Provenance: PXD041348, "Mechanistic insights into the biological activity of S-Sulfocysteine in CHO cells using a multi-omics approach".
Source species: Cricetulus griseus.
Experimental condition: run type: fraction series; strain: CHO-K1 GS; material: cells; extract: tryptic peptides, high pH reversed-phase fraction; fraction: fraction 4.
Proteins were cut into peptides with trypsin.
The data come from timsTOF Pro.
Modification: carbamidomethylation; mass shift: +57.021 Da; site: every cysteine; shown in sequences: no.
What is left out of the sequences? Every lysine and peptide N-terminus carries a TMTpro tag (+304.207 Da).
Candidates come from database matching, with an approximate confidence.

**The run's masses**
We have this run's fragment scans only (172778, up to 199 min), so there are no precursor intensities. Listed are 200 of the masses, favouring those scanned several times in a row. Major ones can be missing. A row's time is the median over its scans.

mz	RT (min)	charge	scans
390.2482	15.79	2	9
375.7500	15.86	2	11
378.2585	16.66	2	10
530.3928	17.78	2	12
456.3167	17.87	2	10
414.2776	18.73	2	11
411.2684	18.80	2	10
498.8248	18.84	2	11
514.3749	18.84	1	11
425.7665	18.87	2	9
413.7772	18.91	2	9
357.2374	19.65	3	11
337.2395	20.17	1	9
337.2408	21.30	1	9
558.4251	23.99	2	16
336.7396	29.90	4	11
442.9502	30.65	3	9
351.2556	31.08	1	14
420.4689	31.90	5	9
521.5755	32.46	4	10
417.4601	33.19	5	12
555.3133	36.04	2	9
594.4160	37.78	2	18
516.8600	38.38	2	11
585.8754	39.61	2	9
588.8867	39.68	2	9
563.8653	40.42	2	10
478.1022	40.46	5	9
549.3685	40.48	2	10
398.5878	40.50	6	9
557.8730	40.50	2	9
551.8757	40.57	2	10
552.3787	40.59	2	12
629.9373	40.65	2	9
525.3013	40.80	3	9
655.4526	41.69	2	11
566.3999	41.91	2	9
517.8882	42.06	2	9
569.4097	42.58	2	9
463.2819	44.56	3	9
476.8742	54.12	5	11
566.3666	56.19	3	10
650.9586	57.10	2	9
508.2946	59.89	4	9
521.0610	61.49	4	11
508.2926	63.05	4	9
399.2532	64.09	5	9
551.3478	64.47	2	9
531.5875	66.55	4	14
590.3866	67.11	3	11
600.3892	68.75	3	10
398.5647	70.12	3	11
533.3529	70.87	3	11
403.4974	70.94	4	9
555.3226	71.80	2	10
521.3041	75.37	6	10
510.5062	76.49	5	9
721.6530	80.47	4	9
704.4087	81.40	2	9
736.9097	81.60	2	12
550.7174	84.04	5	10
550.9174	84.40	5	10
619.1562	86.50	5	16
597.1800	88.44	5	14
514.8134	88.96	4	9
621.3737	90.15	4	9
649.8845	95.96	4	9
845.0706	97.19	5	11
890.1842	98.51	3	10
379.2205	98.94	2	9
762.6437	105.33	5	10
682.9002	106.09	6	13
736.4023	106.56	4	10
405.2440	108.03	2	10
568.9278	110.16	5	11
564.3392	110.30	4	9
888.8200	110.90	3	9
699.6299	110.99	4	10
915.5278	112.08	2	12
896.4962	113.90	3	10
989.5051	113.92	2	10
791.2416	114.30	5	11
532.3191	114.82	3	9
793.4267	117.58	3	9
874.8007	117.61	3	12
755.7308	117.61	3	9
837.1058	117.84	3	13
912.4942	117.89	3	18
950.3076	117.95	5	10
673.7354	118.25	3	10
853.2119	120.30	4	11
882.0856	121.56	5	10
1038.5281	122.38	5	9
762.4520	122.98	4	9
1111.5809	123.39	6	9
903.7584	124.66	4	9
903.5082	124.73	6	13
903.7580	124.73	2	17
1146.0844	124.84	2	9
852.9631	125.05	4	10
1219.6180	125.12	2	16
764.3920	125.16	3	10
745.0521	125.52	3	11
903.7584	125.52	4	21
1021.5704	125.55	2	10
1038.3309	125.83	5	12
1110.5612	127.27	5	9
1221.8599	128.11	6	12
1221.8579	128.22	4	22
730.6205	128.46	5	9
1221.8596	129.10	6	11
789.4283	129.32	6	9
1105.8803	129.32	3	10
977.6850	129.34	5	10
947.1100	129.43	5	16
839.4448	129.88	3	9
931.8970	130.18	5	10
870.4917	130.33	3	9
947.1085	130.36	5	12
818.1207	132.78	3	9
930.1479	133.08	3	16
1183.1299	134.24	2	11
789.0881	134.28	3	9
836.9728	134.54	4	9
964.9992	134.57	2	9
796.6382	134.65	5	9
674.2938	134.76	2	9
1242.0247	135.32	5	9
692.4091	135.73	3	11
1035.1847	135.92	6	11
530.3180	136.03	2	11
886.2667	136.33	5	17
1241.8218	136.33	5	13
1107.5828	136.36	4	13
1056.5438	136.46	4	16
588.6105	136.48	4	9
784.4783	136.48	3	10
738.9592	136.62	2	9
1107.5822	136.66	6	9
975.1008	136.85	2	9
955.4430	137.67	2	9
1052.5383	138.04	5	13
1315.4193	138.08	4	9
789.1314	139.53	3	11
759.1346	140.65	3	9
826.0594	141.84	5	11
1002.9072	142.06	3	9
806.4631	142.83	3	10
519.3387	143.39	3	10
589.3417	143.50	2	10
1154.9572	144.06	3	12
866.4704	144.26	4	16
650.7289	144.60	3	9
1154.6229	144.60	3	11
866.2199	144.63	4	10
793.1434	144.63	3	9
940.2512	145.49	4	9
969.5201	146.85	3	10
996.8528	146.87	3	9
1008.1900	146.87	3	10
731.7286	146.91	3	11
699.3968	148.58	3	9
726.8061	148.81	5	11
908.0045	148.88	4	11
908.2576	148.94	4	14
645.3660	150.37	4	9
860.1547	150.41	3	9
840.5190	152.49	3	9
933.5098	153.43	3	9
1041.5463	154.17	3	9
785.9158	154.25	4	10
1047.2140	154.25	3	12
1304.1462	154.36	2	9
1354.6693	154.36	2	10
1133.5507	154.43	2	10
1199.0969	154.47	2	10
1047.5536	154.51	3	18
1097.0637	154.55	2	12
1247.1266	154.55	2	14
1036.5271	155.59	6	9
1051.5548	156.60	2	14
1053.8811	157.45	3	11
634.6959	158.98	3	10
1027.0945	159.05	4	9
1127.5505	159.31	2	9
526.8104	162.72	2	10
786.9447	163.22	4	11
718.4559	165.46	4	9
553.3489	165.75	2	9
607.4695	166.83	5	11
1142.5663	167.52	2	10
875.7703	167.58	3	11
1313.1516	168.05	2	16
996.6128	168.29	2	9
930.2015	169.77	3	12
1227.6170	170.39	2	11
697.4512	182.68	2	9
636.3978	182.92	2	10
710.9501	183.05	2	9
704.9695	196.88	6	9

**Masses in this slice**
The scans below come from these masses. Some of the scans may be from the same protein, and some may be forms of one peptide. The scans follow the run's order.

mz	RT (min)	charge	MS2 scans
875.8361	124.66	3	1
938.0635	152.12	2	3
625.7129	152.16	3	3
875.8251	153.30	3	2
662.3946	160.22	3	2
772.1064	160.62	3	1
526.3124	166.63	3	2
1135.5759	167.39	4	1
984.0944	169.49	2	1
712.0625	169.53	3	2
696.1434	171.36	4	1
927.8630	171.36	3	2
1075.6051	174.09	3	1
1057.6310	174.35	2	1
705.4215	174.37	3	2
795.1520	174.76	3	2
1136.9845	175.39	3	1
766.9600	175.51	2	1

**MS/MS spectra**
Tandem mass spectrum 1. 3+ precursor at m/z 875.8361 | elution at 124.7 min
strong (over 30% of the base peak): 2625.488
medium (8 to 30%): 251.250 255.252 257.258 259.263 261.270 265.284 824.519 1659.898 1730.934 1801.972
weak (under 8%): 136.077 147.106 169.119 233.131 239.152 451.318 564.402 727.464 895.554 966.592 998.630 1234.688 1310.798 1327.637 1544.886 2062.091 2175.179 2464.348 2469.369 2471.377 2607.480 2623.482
Explained peaks:
y1 +K 451.318
y2 +I 564.402
y3 +Y 727.464
y4 +P 824.519
y5 +A 895.554
y6 +A 966.592
b6 998.630
b12 1659.898
b13 +A 1730.934
b14 +A 1801.972
b16 +PY 2062.091
b17 +I 2175.179
parent 2625.488
immonium Y 136.077
Best hit: VIRPLDQPSSFDAAPYIK [0.99]
Protein: Cullin-associated NEDD8-dissociated protein 1 isoform X2 (Cand1, A0A9J7F529)

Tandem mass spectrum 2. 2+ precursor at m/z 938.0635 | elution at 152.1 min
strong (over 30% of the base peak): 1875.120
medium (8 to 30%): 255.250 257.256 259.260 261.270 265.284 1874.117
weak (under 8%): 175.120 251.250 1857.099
Explained peaks:
y1 +R 175.120
parent 1875.120
Best hit: ITSEALLVTQQLVR [0.60]
Protein: Cullin-associated NEDD8-dissociated protein 1 isoform X2 (Cand1, A0A9J7F529), if the peptide is right

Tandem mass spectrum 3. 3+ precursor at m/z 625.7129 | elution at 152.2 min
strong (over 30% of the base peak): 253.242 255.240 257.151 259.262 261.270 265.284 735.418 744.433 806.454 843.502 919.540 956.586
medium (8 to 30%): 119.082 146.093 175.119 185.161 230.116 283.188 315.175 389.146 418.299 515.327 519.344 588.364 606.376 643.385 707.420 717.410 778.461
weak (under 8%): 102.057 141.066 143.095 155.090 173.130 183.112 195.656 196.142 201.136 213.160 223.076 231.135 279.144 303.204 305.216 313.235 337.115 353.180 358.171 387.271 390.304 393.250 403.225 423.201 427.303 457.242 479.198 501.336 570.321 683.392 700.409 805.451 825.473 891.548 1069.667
Explained peaks:
y1 +R 175.119
y3 +LV 387.271
y4 +Q 515.327
y5 +Q 643.385
y6 +T 744.433
y7 +V 843.502
y8 +L 956.586
y9 +L 1069.667
b1 +I 418.299
b2 +T 519.344
b3 +S 606.376
b4 +E 735.418
b5 +A 806.454
b6 +L 919.540
b2-H2O 501.336
b3-H2O 588.364
b4-H2O 717.410
a1 390.304
a4 707.420
a5 778.461
a6 891.548
internal LV 213.160
internal TQQ 358.171
internal VTQQ 457.242
tag ion 305.216
Best hit: ITSEALLVTQQLVR [0.99]
Protein: Cullin-associated NEDD8-dissociated protein 1 isoform X2 (Cand1, A0A9J7F529)

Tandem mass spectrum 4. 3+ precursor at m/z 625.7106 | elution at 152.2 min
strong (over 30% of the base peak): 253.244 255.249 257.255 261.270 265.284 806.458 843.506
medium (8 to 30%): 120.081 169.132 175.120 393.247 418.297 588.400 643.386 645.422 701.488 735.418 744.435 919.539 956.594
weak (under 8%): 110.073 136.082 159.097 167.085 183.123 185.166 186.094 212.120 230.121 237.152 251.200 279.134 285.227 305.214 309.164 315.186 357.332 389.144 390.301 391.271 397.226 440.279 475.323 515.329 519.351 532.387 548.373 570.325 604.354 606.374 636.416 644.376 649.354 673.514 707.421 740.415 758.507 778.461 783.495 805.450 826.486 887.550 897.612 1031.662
Same precursor as scan 3 and at about the same time. Shared peaks include scan 3's b5, b6, y1, y4, y5, y6, y7 and y8.
Explained peaks:
y1 +R 175.120
y4 +QLV 515.329
y5 +Q 643.386
y6 +T 744.435
y7 +V 843.506
y8 +L 956.594
b1 +I 418.297
b2 +T 519.351
b3 +S 606.374
b4 +E 735.418
b5 +A 806.458
b6 +L 919.539
y7-NH3 826.486
a1 390.301
a4 707.421
a5 778.461
tag ion 305.214
Best hit: ITSEALLVTQQLVR [0.99]
Protein: Cullin-associated NEDD8-dissociated protein 1 isoform X2 (Cand1, A0A9J7F529)

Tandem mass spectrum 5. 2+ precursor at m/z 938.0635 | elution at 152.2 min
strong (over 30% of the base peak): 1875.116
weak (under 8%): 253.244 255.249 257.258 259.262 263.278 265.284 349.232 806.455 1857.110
Explained peaks:
b5 806.455
parent 1875.116
Best hit: ITSEALLVTQQLVR [0.60]
Protein: Cullin-associated NEDD8-dissociated protein 1 isoform X2 (Cand1, A0A9J7F529), if the peptide is right

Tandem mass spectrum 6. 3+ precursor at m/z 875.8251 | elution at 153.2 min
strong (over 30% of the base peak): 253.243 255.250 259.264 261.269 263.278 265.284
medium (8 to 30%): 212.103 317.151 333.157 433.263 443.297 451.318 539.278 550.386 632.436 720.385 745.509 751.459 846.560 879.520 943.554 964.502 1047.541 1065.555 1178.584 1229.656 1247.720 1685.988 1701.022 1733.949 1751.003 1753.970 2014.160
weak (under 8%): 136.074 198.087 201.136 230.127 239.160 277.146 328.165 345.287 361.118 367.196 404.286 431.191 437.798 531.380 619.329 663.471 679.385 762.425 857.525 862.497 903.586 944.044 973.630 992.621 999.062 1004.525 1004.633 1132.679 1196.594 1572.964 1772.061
Explained peaks:
y1 +K 451.318
y2 +V 550.386
y3 +I 663.471
y6 +VPN 973.630
b3 +QGE 619.329
b4 +T 720.385
b6 +PF 964.502
b7 +T 1065.555
b8 +M 1196.594
y5-NH3 857.525
b7-H2O 1047.541
b8-H2O 1178.584
Best hit: QGETPFTMLQSQVPNIVK [0.99]
Protein: Cullin-associated NEDD8-dissociated protein 1 isoform X2 (Cand1, A0A9J7F529)

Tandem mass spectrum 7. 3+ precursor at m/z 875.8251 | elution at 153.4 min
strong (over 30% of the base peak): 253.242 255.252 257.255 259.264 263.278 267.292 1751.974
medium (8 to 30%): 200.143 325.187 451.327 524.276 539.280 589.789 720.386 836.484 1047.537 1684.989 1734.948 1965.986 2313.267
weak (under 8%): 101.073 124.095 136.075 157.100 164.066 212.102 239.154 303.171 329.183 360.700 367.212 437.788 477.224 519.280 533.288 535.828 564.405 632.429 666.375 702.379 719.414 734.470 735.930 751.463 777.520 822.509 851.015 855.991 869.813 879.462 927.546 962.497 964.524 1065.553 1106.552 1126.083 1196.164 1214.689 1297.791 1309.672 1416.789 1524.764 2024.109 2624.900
Same precursor as scan 6 and at about the same time. The peaks in common include that scan's b4, b6, b7 and y1.
Explained peaks:
y1 +K 451.327
y4 +NIV 777.520
y5++ +P 437.788
b4 720.386
b6 +PF 964.524
b7 +T 1065.553
b9 +ML 1309.672
b11 +QS 1524.764
b4-H2O 702.379
b7-H2O 1047.537
parent-H2O+++ 869.813
Best hit: QGETPFTMLQSQVPNIVK [0.90]
Protein: Cullin-associated NEDD8-dissociated protein 1 isoform X2 (Cand1, A0A9J7F529)

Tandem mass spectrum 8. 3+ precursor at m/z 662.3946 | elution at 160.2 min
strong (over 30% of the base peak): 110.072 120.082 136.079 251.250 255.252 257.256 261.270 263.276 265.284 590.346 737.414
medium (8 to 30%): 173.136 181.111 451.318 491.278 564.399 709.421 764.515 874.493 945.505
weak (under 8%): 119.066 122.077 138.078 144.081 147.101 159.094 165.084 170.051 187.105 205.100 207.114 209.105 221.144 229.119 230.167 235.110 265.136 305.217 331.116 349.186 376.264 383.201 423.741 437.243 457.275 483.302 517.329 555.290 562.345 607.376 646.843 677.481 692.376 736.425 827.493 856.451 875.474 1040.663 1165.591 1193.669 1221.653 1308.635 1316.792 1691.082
Explained peaks:
y1 +K 451.318
y2 +L 564.399
y3 +L 677.481
y4 +S 764.515
y6 +YL 1040.663
b2 +AD 491.278
b3 +V 590.346
b4 +F 737.414
b6 +HA 945.505
b8 +YL 1221.653
b5-H2O 856.451
a3 562.345
a4 709.421
immonium H 110.072
immonium F 120.082
Best hit: ADVFHAYLSLLK [0.99]
Protein: Cullin-associated NEDD8-dissociated protein 1 isoform X2 (Cand1, A0A9J7F529)

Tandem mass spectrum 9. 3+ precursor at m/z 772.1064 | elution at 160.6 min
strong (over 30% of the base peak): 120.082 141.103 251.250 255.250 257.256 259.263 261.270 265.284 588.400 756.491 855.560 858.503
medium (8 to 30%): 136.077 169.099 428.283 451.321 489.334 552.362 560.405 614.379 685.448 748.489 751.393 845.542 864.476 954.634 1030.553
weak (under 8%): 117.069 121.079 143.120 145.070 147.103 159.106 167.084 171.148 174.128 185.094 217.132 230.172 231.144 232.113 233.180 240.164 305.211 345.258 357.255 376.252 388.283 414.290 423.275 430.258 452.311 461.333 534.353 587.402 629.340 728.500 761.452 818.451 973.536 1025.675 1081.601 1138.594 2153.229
Explained peaks:
y1 +K 451.321
y2 +Y 614.379
y3 +F 761.452
y4 +P 858.503
y5 +D 973.536
y6 +G 1030.553
b1 +A 376.252
b2 +L 489.334
b3 +V 588.400
b4 +P 685.448
b5 +A 756.491
b6 +V 855.560
b7 +V 954.634
b8 +A 1025.675
a2 461.333
a3 560.405
a5 728.500
immonium F 120.082
immonium Y 136.077
Best hit: ALVPAVVACVGDPFYK [0.99]
Protein: Cullin-associated NEDD8-dissociated protein 1 isoform X2 (Cand1, A0A9J7F529)

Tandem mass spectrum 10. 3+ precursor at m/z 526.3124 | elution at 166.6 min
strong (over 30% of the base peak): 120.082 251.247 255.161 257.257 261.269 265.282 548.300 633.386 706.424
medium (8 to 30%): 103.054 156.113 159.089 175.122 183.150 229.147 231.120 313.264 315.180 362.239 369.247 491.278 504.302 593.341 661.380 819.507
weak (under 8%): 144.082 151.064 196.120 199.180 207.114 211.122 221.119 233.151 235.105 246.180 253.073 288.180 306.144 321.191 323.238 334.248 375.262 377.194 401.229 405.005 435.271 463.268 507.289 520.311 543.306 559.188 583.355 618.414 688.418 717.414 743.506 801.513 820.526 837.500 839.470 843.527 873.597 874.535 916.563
Explained peaks:
y3 +FLR 435.271
y5 +AS 593.341
y6 +L 706.424
y7 +I 819.507
y8 +P 916.563
b1 +G 362.239
b2 +E 491.278
b3 +G 548.300
b4 +L 661.380
y6-H2O 688.418
a4 633.386
parent-H2O+++ 520.311
internal ASF 306.144
immonium F 120.082
Best hit: GEGLPILASFLR [0.90]
Protein: Cullin-associated NEDD8-dissociated protein 1 isoform X2 (Cand1, A0A9J7F529)

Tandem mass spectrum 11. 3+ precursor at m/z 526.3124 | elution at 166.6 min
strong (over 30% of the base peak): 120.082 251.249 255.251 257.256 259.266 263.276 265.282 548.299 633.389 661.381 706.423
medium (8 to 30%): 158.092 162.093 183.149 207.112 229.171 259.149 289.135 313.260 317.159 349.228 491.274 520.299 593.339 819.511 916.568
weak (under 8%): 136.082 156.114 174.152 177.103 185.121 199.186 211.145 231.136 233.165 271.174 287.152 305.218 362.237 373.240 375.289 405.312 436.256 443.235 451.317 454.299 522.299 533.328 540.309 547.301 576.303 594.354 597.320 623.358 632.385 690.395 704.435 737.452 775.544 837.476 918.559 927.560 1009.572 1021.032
Same precursor as scan 10 and at about the same time. Recurring here: that scan's b1, b2, b3, b4, y5, y6, y7 and y8.
Explained peaks:
y4 522.299
y5 +A 593.339
y6 +L 706.423
y7 +I 819.511
y8 +P 916.568
b1 +G 362.237
b2 +E 491.274
b3 +G 548.299
b4 +L 661.381
y1-NH3 158.092
y2-NH3 271.174
y5-NH3 576.303
a3 520.299
a4 633.389
immonium F 120.082
Best hit: GEGLPILASFLR [0.90]
Protein: Cullin-associated NEDD8-dissociated protein 1 isoform X2 (Cand1, A0A9J7F529)

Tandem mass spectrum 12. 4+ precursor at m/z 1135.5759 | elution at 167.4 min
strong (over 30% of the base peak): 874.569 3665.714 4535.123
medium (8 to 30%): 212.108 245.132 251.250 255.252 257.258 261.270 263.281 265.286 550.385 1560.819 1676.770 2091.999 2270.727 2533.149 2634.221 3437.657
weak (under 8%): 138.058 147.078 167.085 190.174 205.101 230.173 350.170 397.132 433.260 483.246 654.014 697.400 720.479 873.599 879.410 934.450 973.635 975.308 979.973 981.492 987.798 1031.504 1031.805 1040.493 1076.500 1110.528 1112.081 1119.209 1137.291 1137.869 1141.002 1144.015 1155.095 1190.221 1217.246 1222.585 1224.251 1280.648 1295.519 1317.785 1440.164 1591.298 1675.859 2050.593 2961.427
Compared with scan 6, the neutral mass is about 1913.82 Da heavier. Shared peaks include scan 6's y2 and y6. Shifted by that mass: scan 6's b3 to 2533.149 (b19 here), b4 to 2634.221 (b20 here).
Explained peaks:
y2 +VK 550.385
y5 +PNI 874.569
y6 +V 973.635
b10 1560.819
b11 +D 1675.859
b14++ +PDA 979.973
b19 2533.149
b20 +T 2634.221
b29 3665.714
b23-H2O 2961.427
Best hit: QTRPVQSWLCDPDAMEQGETPFTMLQSQVPNIVK [0.60]
Protein: Cullin-associated NEDD8-dissociated protein 1 isoform X2 (Cand1, A0A9J7F529), if the peptide is right

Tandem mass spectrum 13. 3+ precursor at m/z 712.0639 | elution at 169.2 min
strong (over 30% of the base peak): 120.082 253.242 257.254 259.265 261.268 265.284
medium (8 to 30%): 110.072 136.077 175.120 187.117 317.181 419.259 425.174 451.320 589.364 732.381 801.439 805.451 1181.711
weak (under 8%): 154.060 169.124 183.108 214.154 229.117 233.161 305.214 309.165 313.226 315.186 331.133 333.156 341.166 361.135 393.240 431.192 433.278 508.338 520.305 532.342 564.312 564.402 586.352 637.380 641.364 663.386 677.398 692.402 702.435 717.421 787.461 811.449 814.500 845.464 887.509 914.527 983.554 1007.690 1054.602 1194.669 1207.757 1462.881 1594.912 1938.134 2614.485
Explained peaks:
y1 +R 175.120
y4 +FLE 564.312
y5 +I 677.398
y6 +Q 805.451
b1 +N 419.259
b2 +L 532.342
b3 +G 589.364
b5 +PD 801.439
b6 +L 914.527
y6-H2O 787.461
b7-H2O 983.554
immonium F 120.082
tag ion 305.214
Best hit: NLGPDLSNTLQIFLER [0.99]
Protein: Cullin-associated NEDD8-dissociated protein 1 isoform X2 (Cand1, A0A9J7F529)

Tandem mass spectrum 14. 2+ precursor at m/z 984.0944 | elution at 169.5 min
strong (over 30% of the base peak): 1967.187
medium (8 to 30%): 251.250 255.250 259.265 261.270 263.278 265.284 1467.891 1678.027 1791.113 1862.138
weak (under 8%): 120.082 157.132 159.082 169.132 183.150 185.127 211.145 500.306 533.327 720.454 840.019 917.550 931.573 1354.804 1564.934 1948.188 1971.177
Explained peaks:
y5 500.306
b2 +ID 533.327
b10 1354.804
b11 +L 1467.891
b12 +P 1564.934
b13 +I 1678.027
b14 +L 1791.113
b15 +A 1862.138
b15++ 931.573
parent 1967.187
Best hit: IDLRPVLGEGLPILAS [0.90]
Protein: Cullin-associated NEDD8-dissociated protein 1 isoform X2 (Cand1, A0A9J7F529)

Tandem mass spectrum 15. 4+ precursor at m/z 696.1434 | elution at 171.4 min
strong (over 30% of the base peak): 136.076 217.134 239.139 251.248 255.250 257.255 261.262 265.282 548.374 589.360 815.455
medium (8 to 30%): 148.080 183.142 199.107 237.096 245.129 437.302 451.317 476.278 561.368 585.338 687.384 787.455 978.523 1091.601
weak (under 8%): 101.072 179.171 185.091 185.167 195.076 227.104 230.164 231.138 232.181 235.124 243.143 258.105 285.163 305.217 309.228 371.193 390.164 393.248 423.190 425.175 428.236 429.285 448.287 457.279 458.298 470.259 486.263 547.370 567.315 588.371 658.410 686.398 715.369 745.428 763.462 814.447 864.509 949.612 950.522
Explained peaks:
y1 +K 451.317
y2 +P 548.374
y4 +SQ 763.462
y5 +T 864.509
b2 +GN 476.278
b3 +L 589.360
b5 +PE 815.455
b6 +Y 978.523
b7 +L 1091.601
a2 448.287
a3 561.368
a6 950.522
internal LQE 371.193
internal PEY 390.164
internal LPFV 457.279
internal VLQE 470.259
internal PFVLQ 585.338
immonium Q 101.072
immonium Y 136.076
Best hit: GNLPEYLPFVLQEITSQPK [0.99]
Protein: Cullin-associated NEDD8-dissociated protein 1 isoform X2 (Cand1, A0A9J7F529)

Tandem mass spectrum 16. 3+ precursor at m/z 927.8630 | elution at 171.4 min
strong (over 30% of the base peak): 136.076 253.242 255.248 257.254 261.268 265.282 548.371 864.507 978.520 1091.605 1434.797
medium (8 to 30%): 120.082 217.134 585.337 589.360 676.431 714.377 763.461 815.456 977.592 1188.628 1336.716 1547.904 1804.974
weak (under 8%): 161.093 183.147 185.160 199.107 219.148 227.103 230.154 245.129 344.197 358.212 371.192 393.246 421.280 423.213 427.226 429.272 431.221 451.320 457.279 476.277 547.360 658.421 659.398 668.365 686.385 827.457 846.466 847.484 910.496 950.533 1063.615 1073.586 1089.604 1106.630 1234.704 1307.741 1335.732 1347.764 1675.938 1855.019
The same neutral mass as scan 15, in a different charge state and at about the same time. Recurring here: scan 15's b3, b5, b6, b7, y1, y2, y4 and y5.
Explained peaks:
y1 +K 451.320
y2 +P 548.371
y3 +Q 676.431
y4 +S 763.461
y5 +T 864.507
y6 +I 977.592
y7 +E 1106.630
y8 +Q 1234.704
y9 +L 1347.764
b2 +GN 476.277
b3 +L 589.360
b5 +PE 815.456
b6 +Y 978.520
b7 +L 1091.605
b9 +PF 1335.732
b10 +V 1434.797
b12 +LQ 1675.938
b13 +E 1804.974
y3-H2O 658.421
y3-NH3 659.398
y5-NH3 847.484
y7-NH3 1089.604
b7-H2O 1073.586
a7 1063.615
internal PE-CO 199.107
internal PF-CO 217.134
internal PE 227.103
internal PF 245.129
internal PFV 344.197
internal LPF 358.212
internal LQE 371.192
internal LPFV 457.279
internal PFVLQ 585.337
internal PFVLQE 714.377
immonium F 120.082
immonium Y 136.076
Best hit: GNLPEYLPFVLQEITSQPK [0.99]
Protein: Cullin-associated NEDD8-dissociated protein 1 isoform X2 (Cand1, A0A9J7F529)

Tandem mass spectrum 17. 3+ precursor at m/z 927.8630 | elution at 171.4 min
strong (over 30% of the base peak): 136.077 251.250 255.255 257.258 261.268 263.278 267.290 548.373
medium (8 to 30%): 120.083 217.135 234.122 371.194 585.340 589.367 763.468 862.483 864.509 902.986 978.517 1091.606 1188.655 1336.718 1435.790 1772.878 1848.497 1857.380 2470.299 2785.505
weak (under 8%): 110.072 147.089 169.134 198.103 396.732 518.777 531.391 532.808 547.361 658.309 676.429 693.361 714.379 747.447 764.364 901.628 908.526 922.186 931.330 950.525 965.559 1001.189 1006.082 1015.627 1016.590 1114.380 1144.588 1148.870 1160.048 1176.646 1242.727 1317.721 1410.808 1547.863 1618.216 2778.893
Same precursor as scan 16 and at about the same time. Recurring here: that scan's b3, b6, b7, y2, y3, y4 and y5.
Explained peaks:
y2 +PK 548.373
y3 +Q 676.429
y4 +S 763.468
y5 +T 864.509
b3 +GNL 589.367
b6 +PEY 978.517
b7 +L 1091.606
b8 +P 1188.655
b11 +FVL 1547.863
b9-H2O 1317.721
a6 950.525
parent-NH3+++ 922.186
internal LQE 371.194
internal PFVLQ 585.340
internal PFVLQE 714.379
immonium F 120.083
immonium Y 136.077
Best hit: GNLPEYLPFVLQEITSQPK [0.99]
Protein: Cullin-associated NEDD8-dissociated protein 1 isoform X2 (Cand1, A0A9J7F529)

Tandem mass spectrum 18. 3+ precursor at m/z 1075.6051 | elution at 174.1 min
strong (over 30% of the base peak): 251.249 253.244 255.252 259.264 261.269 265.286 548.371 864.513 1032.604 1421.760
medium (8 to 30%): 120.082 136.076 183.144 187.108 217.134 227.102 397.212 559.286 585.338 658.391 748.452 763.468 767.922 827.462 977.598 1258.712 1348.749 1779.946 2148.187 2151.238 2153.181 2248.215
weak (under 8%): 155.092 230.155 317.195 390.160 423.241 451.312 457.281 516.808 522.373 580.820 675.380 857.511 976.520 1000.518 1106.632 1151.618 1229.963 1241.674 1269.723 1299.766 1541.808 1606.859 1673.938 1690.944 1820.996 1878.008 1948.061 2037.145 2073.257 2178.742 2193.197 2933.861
Against scan 16, this peptide measures about 443.23 Da heavier. Recurring here: that scan's y1, y2, y4, y5, y6 and y7. Shifted by that mass: that scan's b3 to 1032.604 (b8 here), b6 to 1421.760 (b11 here), b10 to 1878.008 (b15 here), b13 to 2248.215 (b18 here).
Explained peaks:
y1 +K 451.312
y2 +P 548.371
y4 +SQ 763.468
y5 +T 864.513
y6 +I 977.598
y7 +E 1106.632
y12 1690.944
y16 2193.197
b5 748.452
b8 +GNL 1032.604
b10 +PE 1258.712
b11 +Y 1421.760
b15 1878.008
b18 +LQE 2248.215
y12-NH3 1673.938
b10-NH3 1241.674
internal LPFV 457.281
internal PFVLQ 585.338
immonium F 120.082
immonium Y 136.076
Best hit: GSISVGNLPEYLPFVLQEITSQPK [0.99]
Protein: Cullin-associated NEDD8-dissociated protein 1 isoform X2 (Cand1, A0A9J7F529)

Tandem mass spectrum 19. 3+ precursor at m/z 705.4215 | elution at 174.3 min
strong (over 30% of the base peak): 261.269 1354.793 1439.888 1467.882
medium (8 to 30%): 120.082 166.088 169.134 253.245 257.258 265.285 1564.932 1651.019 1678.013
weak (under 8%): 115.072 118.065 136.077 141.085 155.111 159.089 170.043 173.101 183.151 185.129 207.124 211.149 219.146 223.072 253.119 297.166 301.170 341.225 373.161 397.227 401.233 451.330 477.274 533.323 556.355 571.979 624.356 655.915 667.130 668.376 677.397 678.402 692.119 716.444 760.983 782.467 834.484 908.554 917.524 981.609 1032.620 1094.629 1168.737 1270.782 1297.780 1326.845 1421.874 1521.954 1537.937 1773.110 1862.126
Against scan 14, this peptide measures about 147.07 Da heavier. Recurring here: that scan's b2, b10, b11, b12, b13 and b15.
Explained peaks:
y1 +F 166.088
y2 +S 253.119
b2 +ID 533.323
b7++ 556.355
b8 +G 1168.737
b9 +E 1297.780
b10 +G 1354.793
b11 +L 1467.882
b12 +P 1564.932
b13 +I 1678.013
b15 +LA 1862.126
y15-H2O++ 782.467
b6-NH3 981.609
b14-H2O 1773.110
a11 1439.888
internal LA 185.129
immonium F 120.082
Best hit: IDLRPVLGEGLPILASF [0.99]
Protein: Cullin-associated NEDD8-dissociated protein 1 isoform X2 (Cand1, A0A9J7F529)

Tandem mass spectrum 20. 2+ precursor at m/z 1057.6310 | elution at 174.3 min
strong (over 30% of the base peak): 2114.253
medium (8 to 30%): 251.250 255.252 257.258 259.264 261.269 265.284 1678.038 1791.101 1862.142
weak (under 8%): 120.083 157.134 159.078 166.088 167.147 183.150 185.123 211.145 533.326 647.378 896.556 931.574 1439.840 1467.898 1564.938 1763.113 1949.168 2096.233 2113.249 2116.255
The same neutral mass as scan 19, at another charge and at about the same time. The peaks in common include scan 19's b2, b11, b12, b13, b15 and y1.
Explained peaks:
y1 +F 166.088
y6 647.378
b2 +ID 533.326
b11 1467.898
b12 +P 1564.938
b13 +I 1678.038
b14 +L 1791.101
b15 +A 1862.142
b15++ 931.574
b16 +S 1949.168
a14 1763.113
parent 2114.253
immonium F 120.083
Best hit: IDLRPVLGEGLPILASF [0.90]
Protein: Cullin-associated NEDD8-dissociated protein 1 isoform X2 (Cand1, A0A9J7F529)

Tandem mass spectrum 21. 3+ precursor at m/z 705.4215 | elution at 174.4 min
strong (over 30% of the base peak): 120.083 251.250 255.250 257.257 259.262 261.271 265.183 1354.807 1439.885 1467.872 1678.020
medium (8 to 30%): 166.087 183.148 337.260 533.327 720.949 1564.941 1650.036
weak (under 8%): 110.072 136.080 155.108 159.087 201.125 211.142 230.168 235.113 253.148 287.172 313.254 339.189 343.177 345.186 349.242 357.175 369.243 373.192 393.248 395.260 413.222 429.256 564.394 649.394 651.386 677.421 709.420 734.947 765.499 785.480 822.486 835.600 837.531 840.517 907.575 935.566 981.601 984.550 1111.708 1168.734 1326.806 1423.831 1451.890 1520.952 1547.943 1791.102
Same precursor as scan 19 and at about the same time. Recurring here: that scan's b2, b8, b10, b11, b12, b13 and y1.
Explained peaks:
y1 +F 166.087
b2 +ID 533.327
b7 1111.708
b8 +G 1168.734
b9++ +E 649.394
b10 +G 1354.807
b11 +L 1467.872
b12 +P 1564.941
b13 +I 1678.020
b14 +L 1791.102
b4-NH3 785.480
b4-NH3++ 393.248
b6-NH3 981.601
a10 1326.806
a11 1439.885
a13 1650.036
internal LGEG 357.175
immonium F 120.083
Best hit: IDLRPVLGEGLPILASF [0.99]
Protein: Cullin-associated NEDD8-dissociated protein 1 isoform X2 (Cand1, A0A9J7F529)

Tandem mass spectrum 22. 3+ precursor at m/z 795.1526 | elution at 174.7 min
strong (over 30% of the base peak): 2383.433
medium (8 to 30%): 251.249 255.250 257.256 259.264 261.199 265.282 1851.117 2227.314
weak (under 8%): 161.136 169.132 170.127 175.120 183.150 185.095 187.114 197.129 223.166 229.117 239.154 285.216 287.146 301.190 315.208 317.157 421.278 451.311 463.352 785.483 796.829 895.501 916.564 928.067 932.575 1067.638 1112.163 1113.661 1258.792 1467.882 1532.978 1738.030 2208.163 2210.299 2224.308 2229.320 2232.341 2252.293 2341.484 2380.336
Explained peaks:
y1 +R 175.120
y8 916.564
y16 1738.030
y17 +L 1851.117
b11 1467.882
b4-NH3 785.483
parent 2383.433
Best hit: IDLRPVLGEGLPILASFLR [0.60]
Protein: Cullin-associated NEDD8-dissociated protein 1 isoform X2 (Cand1, A0A9J7F529), if the peptide is right

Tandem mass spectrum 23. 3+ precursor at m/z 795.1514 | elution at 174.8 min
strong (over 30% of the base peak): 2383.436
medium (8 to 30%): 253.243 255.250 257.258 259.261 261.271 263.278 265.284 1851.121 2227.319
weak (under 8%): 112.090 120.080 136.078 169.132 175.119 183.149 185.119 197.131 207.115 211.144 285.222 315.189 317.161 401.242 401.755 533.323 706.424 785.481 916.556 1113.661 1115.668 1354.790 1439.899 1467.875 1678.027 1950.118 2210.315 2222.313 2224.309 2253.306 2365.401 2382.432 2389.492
Against scan 20, this peptide measures about 269.18 Da heavier. The peaks in common include that scan's b2, b11 and b13. Moved by the same mass: scan 20's y6 to 916.556 (y8 here).
Explained peaks:
y1 +R 175.119
y6 706.424
y8 +PI 916.556
y17 1851.121
b2 +ID 533.323
b4++ +LR 401.755
b10 1354.790
b11 +L 1467.875
b13 +PI 1678.027
b4-NH3 785.481
parent 2383.436
immonium F 120.080
Best hit: IDLRPVLGEGLPILASFLR [0.90]
Protein: Cullin-associated NEDD8-dissociated protein 1 isoform X2 (Cand1, A0A9J7F529)

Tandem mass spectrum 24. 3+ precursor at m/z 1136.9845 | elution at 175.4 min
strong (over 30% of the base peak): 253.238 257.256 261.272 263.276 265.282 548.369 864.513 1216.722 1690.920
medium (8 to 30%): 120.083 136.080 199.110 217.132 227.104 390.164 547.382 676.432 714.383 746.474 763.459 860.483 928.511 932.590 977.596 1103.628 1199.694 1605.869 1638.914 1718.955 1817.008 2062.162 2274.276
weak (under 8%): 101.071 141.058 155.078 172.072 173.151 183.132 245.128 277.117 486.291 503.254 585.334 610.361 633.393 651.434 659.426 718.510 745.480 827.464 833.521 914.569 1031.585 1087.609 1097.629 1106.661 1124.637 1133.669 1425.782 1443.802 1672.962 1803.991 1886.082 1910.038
Relative to scan 18, the neutral mass is about 184.14 Da heavier. Recurring here: that scan's y2, y4, y5 and y6. Moved by the same mass: that scan's b5 to 932.590 (b7 here), b8 to 1216.722 (b10 here), b11 to 1605.869 (b13 here), b15 to 2062.162 (b17 here).
Explained peaks:
y2 +PK 548.369
y3 +Q 676.432
y4 +S 763.459
y5 +T 864.513
y6 +I 977.596
b4 633.393
b5 +I 746.474
b6 +S 833.521
b7 +V 932.590
b9 +GN 1103.628
b10 +L 1216.722
b13 +PEY 1605.869
b14 +L 1718.955
b17 +PFV 2062.162
y12-H2O 1672.962
b7-H2O 914.569
b10-NH3 1199.694
b12-NH3 1425.782
internal GN 172.072
internal PE-CO 199.110
internal PF-CO 217.132
internal PE 227.104
internal PF 245.128
internal PEY 390.164
internal LPEY 503.254
internal PFVLQE 714.383
immonium Q 101.071
immonium F 120.083
Best hit: ALGSISVGNLPEYLPFVLQEITSQPK [0.99]
Protein: Cullin-associated NEDD8-dissociated protein 1 isoform X2 (Cand1, A0A9J7F529)

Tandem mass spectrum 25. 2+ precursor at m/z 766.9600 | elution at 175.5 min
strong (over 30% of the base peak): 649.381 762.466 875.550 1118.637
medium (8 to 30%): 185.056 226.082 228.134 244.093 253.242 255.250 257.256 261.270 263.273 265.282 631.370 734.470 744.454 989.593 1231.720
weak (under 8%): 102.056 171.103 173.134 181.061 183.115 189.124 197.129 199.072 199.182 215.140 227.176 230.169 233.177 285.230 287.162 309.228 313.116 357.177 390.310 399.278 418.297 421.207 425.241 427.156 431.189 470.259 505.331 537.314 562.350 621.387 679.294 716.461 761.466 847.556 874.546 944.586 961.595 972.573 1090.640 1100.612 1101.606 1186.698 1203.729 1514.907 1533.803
Explained peaks:
y2 +GL 189.124
b1 +I 418.297
b2 +S 505.331
b3 +G 562.350
b4 +S 649.381
b5 +I 762.466
b6 +L 875.550
b7 +N 989.593
b8 +E 1118.637
b9 +L 1231.720
b4-H2O 631.370
b5-H2O 744.454
b7-NH3 972.573
b8-NH3 1101.606
a4 621.387
a5 734.470
a6 847.556
a7 961.595
a8 1090.640
a9 1203.729
internal IL-CO 199.182
internal NE-H2O 226.082
internal IL 227.176
internal LN 228.134
internal NE 244.093
internal LNE 357.177
internal ILNE 470.259
immonium E 102.056
Best hit: ISGSILNELIGL [0.99]
Protein: Cullin-associated NEDD8-dissociated protein 1 isoform X2 (Cand1, A0A9J7F529)

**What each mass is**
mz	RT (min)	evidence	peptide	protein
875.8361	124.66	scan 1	VIRPLDQPSSFDAAPYIK	Cand1
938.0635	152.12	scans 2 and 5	ITSEALLVTQQLVR (uncertain)	Cand1, if the peptide is right
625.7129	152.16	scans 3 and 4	ITSEALLVTQQLVR	Cand1
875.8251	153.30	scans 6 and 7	QGETPFTMLQSQVPNIVK	Cand1
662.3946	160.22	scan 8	ADVFHAYLSLLK	Cand1
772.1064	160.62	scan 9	ALVPAVVACVGDPFYK	Cand1
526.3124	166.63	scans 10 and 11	GEGLPILASFLR	Cand1
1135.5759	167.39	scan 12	QTRPVQSWLCDPDAMEQGETPFTMLQSQVPNIVK (uncertain)	Cand1, if the peptide is right
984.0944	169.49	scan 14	IDLRPVLGEGLPILAS	Cand1
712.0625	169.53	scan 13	NLGPDLSNTLQIFLER	Cand1
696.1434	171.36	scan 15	GNLPEYLPFVLQEITSQPK	Cand1
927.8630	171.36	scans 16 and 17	GNLPEYLPFVLQEITSQPK	Cand1
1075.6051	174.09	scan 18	GSISVGNLPEYLPFVLQEITSQPK	Cand1
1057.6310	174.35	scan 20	IDLRPVLGEGLPILASF	Cand1
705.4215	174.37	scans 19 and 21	IDLRPVLGEGLPILASF	Cand1
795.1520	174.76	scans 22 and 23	IDLRPVLGEGLPILASFLR	Cand1
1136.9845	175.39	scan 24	ALGSISVGNLPEYLPFVLQEITSQPK	Cand1
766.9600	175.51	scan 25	ISGSILNELIGL	Cand1

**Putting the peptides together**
- Scans 1, 3, 4, 6, 7, 8, 9, 10, 11, 13, 14, 15, 16, 17, 18, 19, 20, 21, 23, 24 and 25: 14 peptides of Cullin-associated NEDD8-dissociated protein 1 isoform X2 (Cand1, A0A9J7F529). These scans cover residues 392-403, 420-437, 519-566, 603-618, 642-660, 730-741 and 879-904 of its 1230 residues. Scans 2, 5, 12 and 22 may belong here too.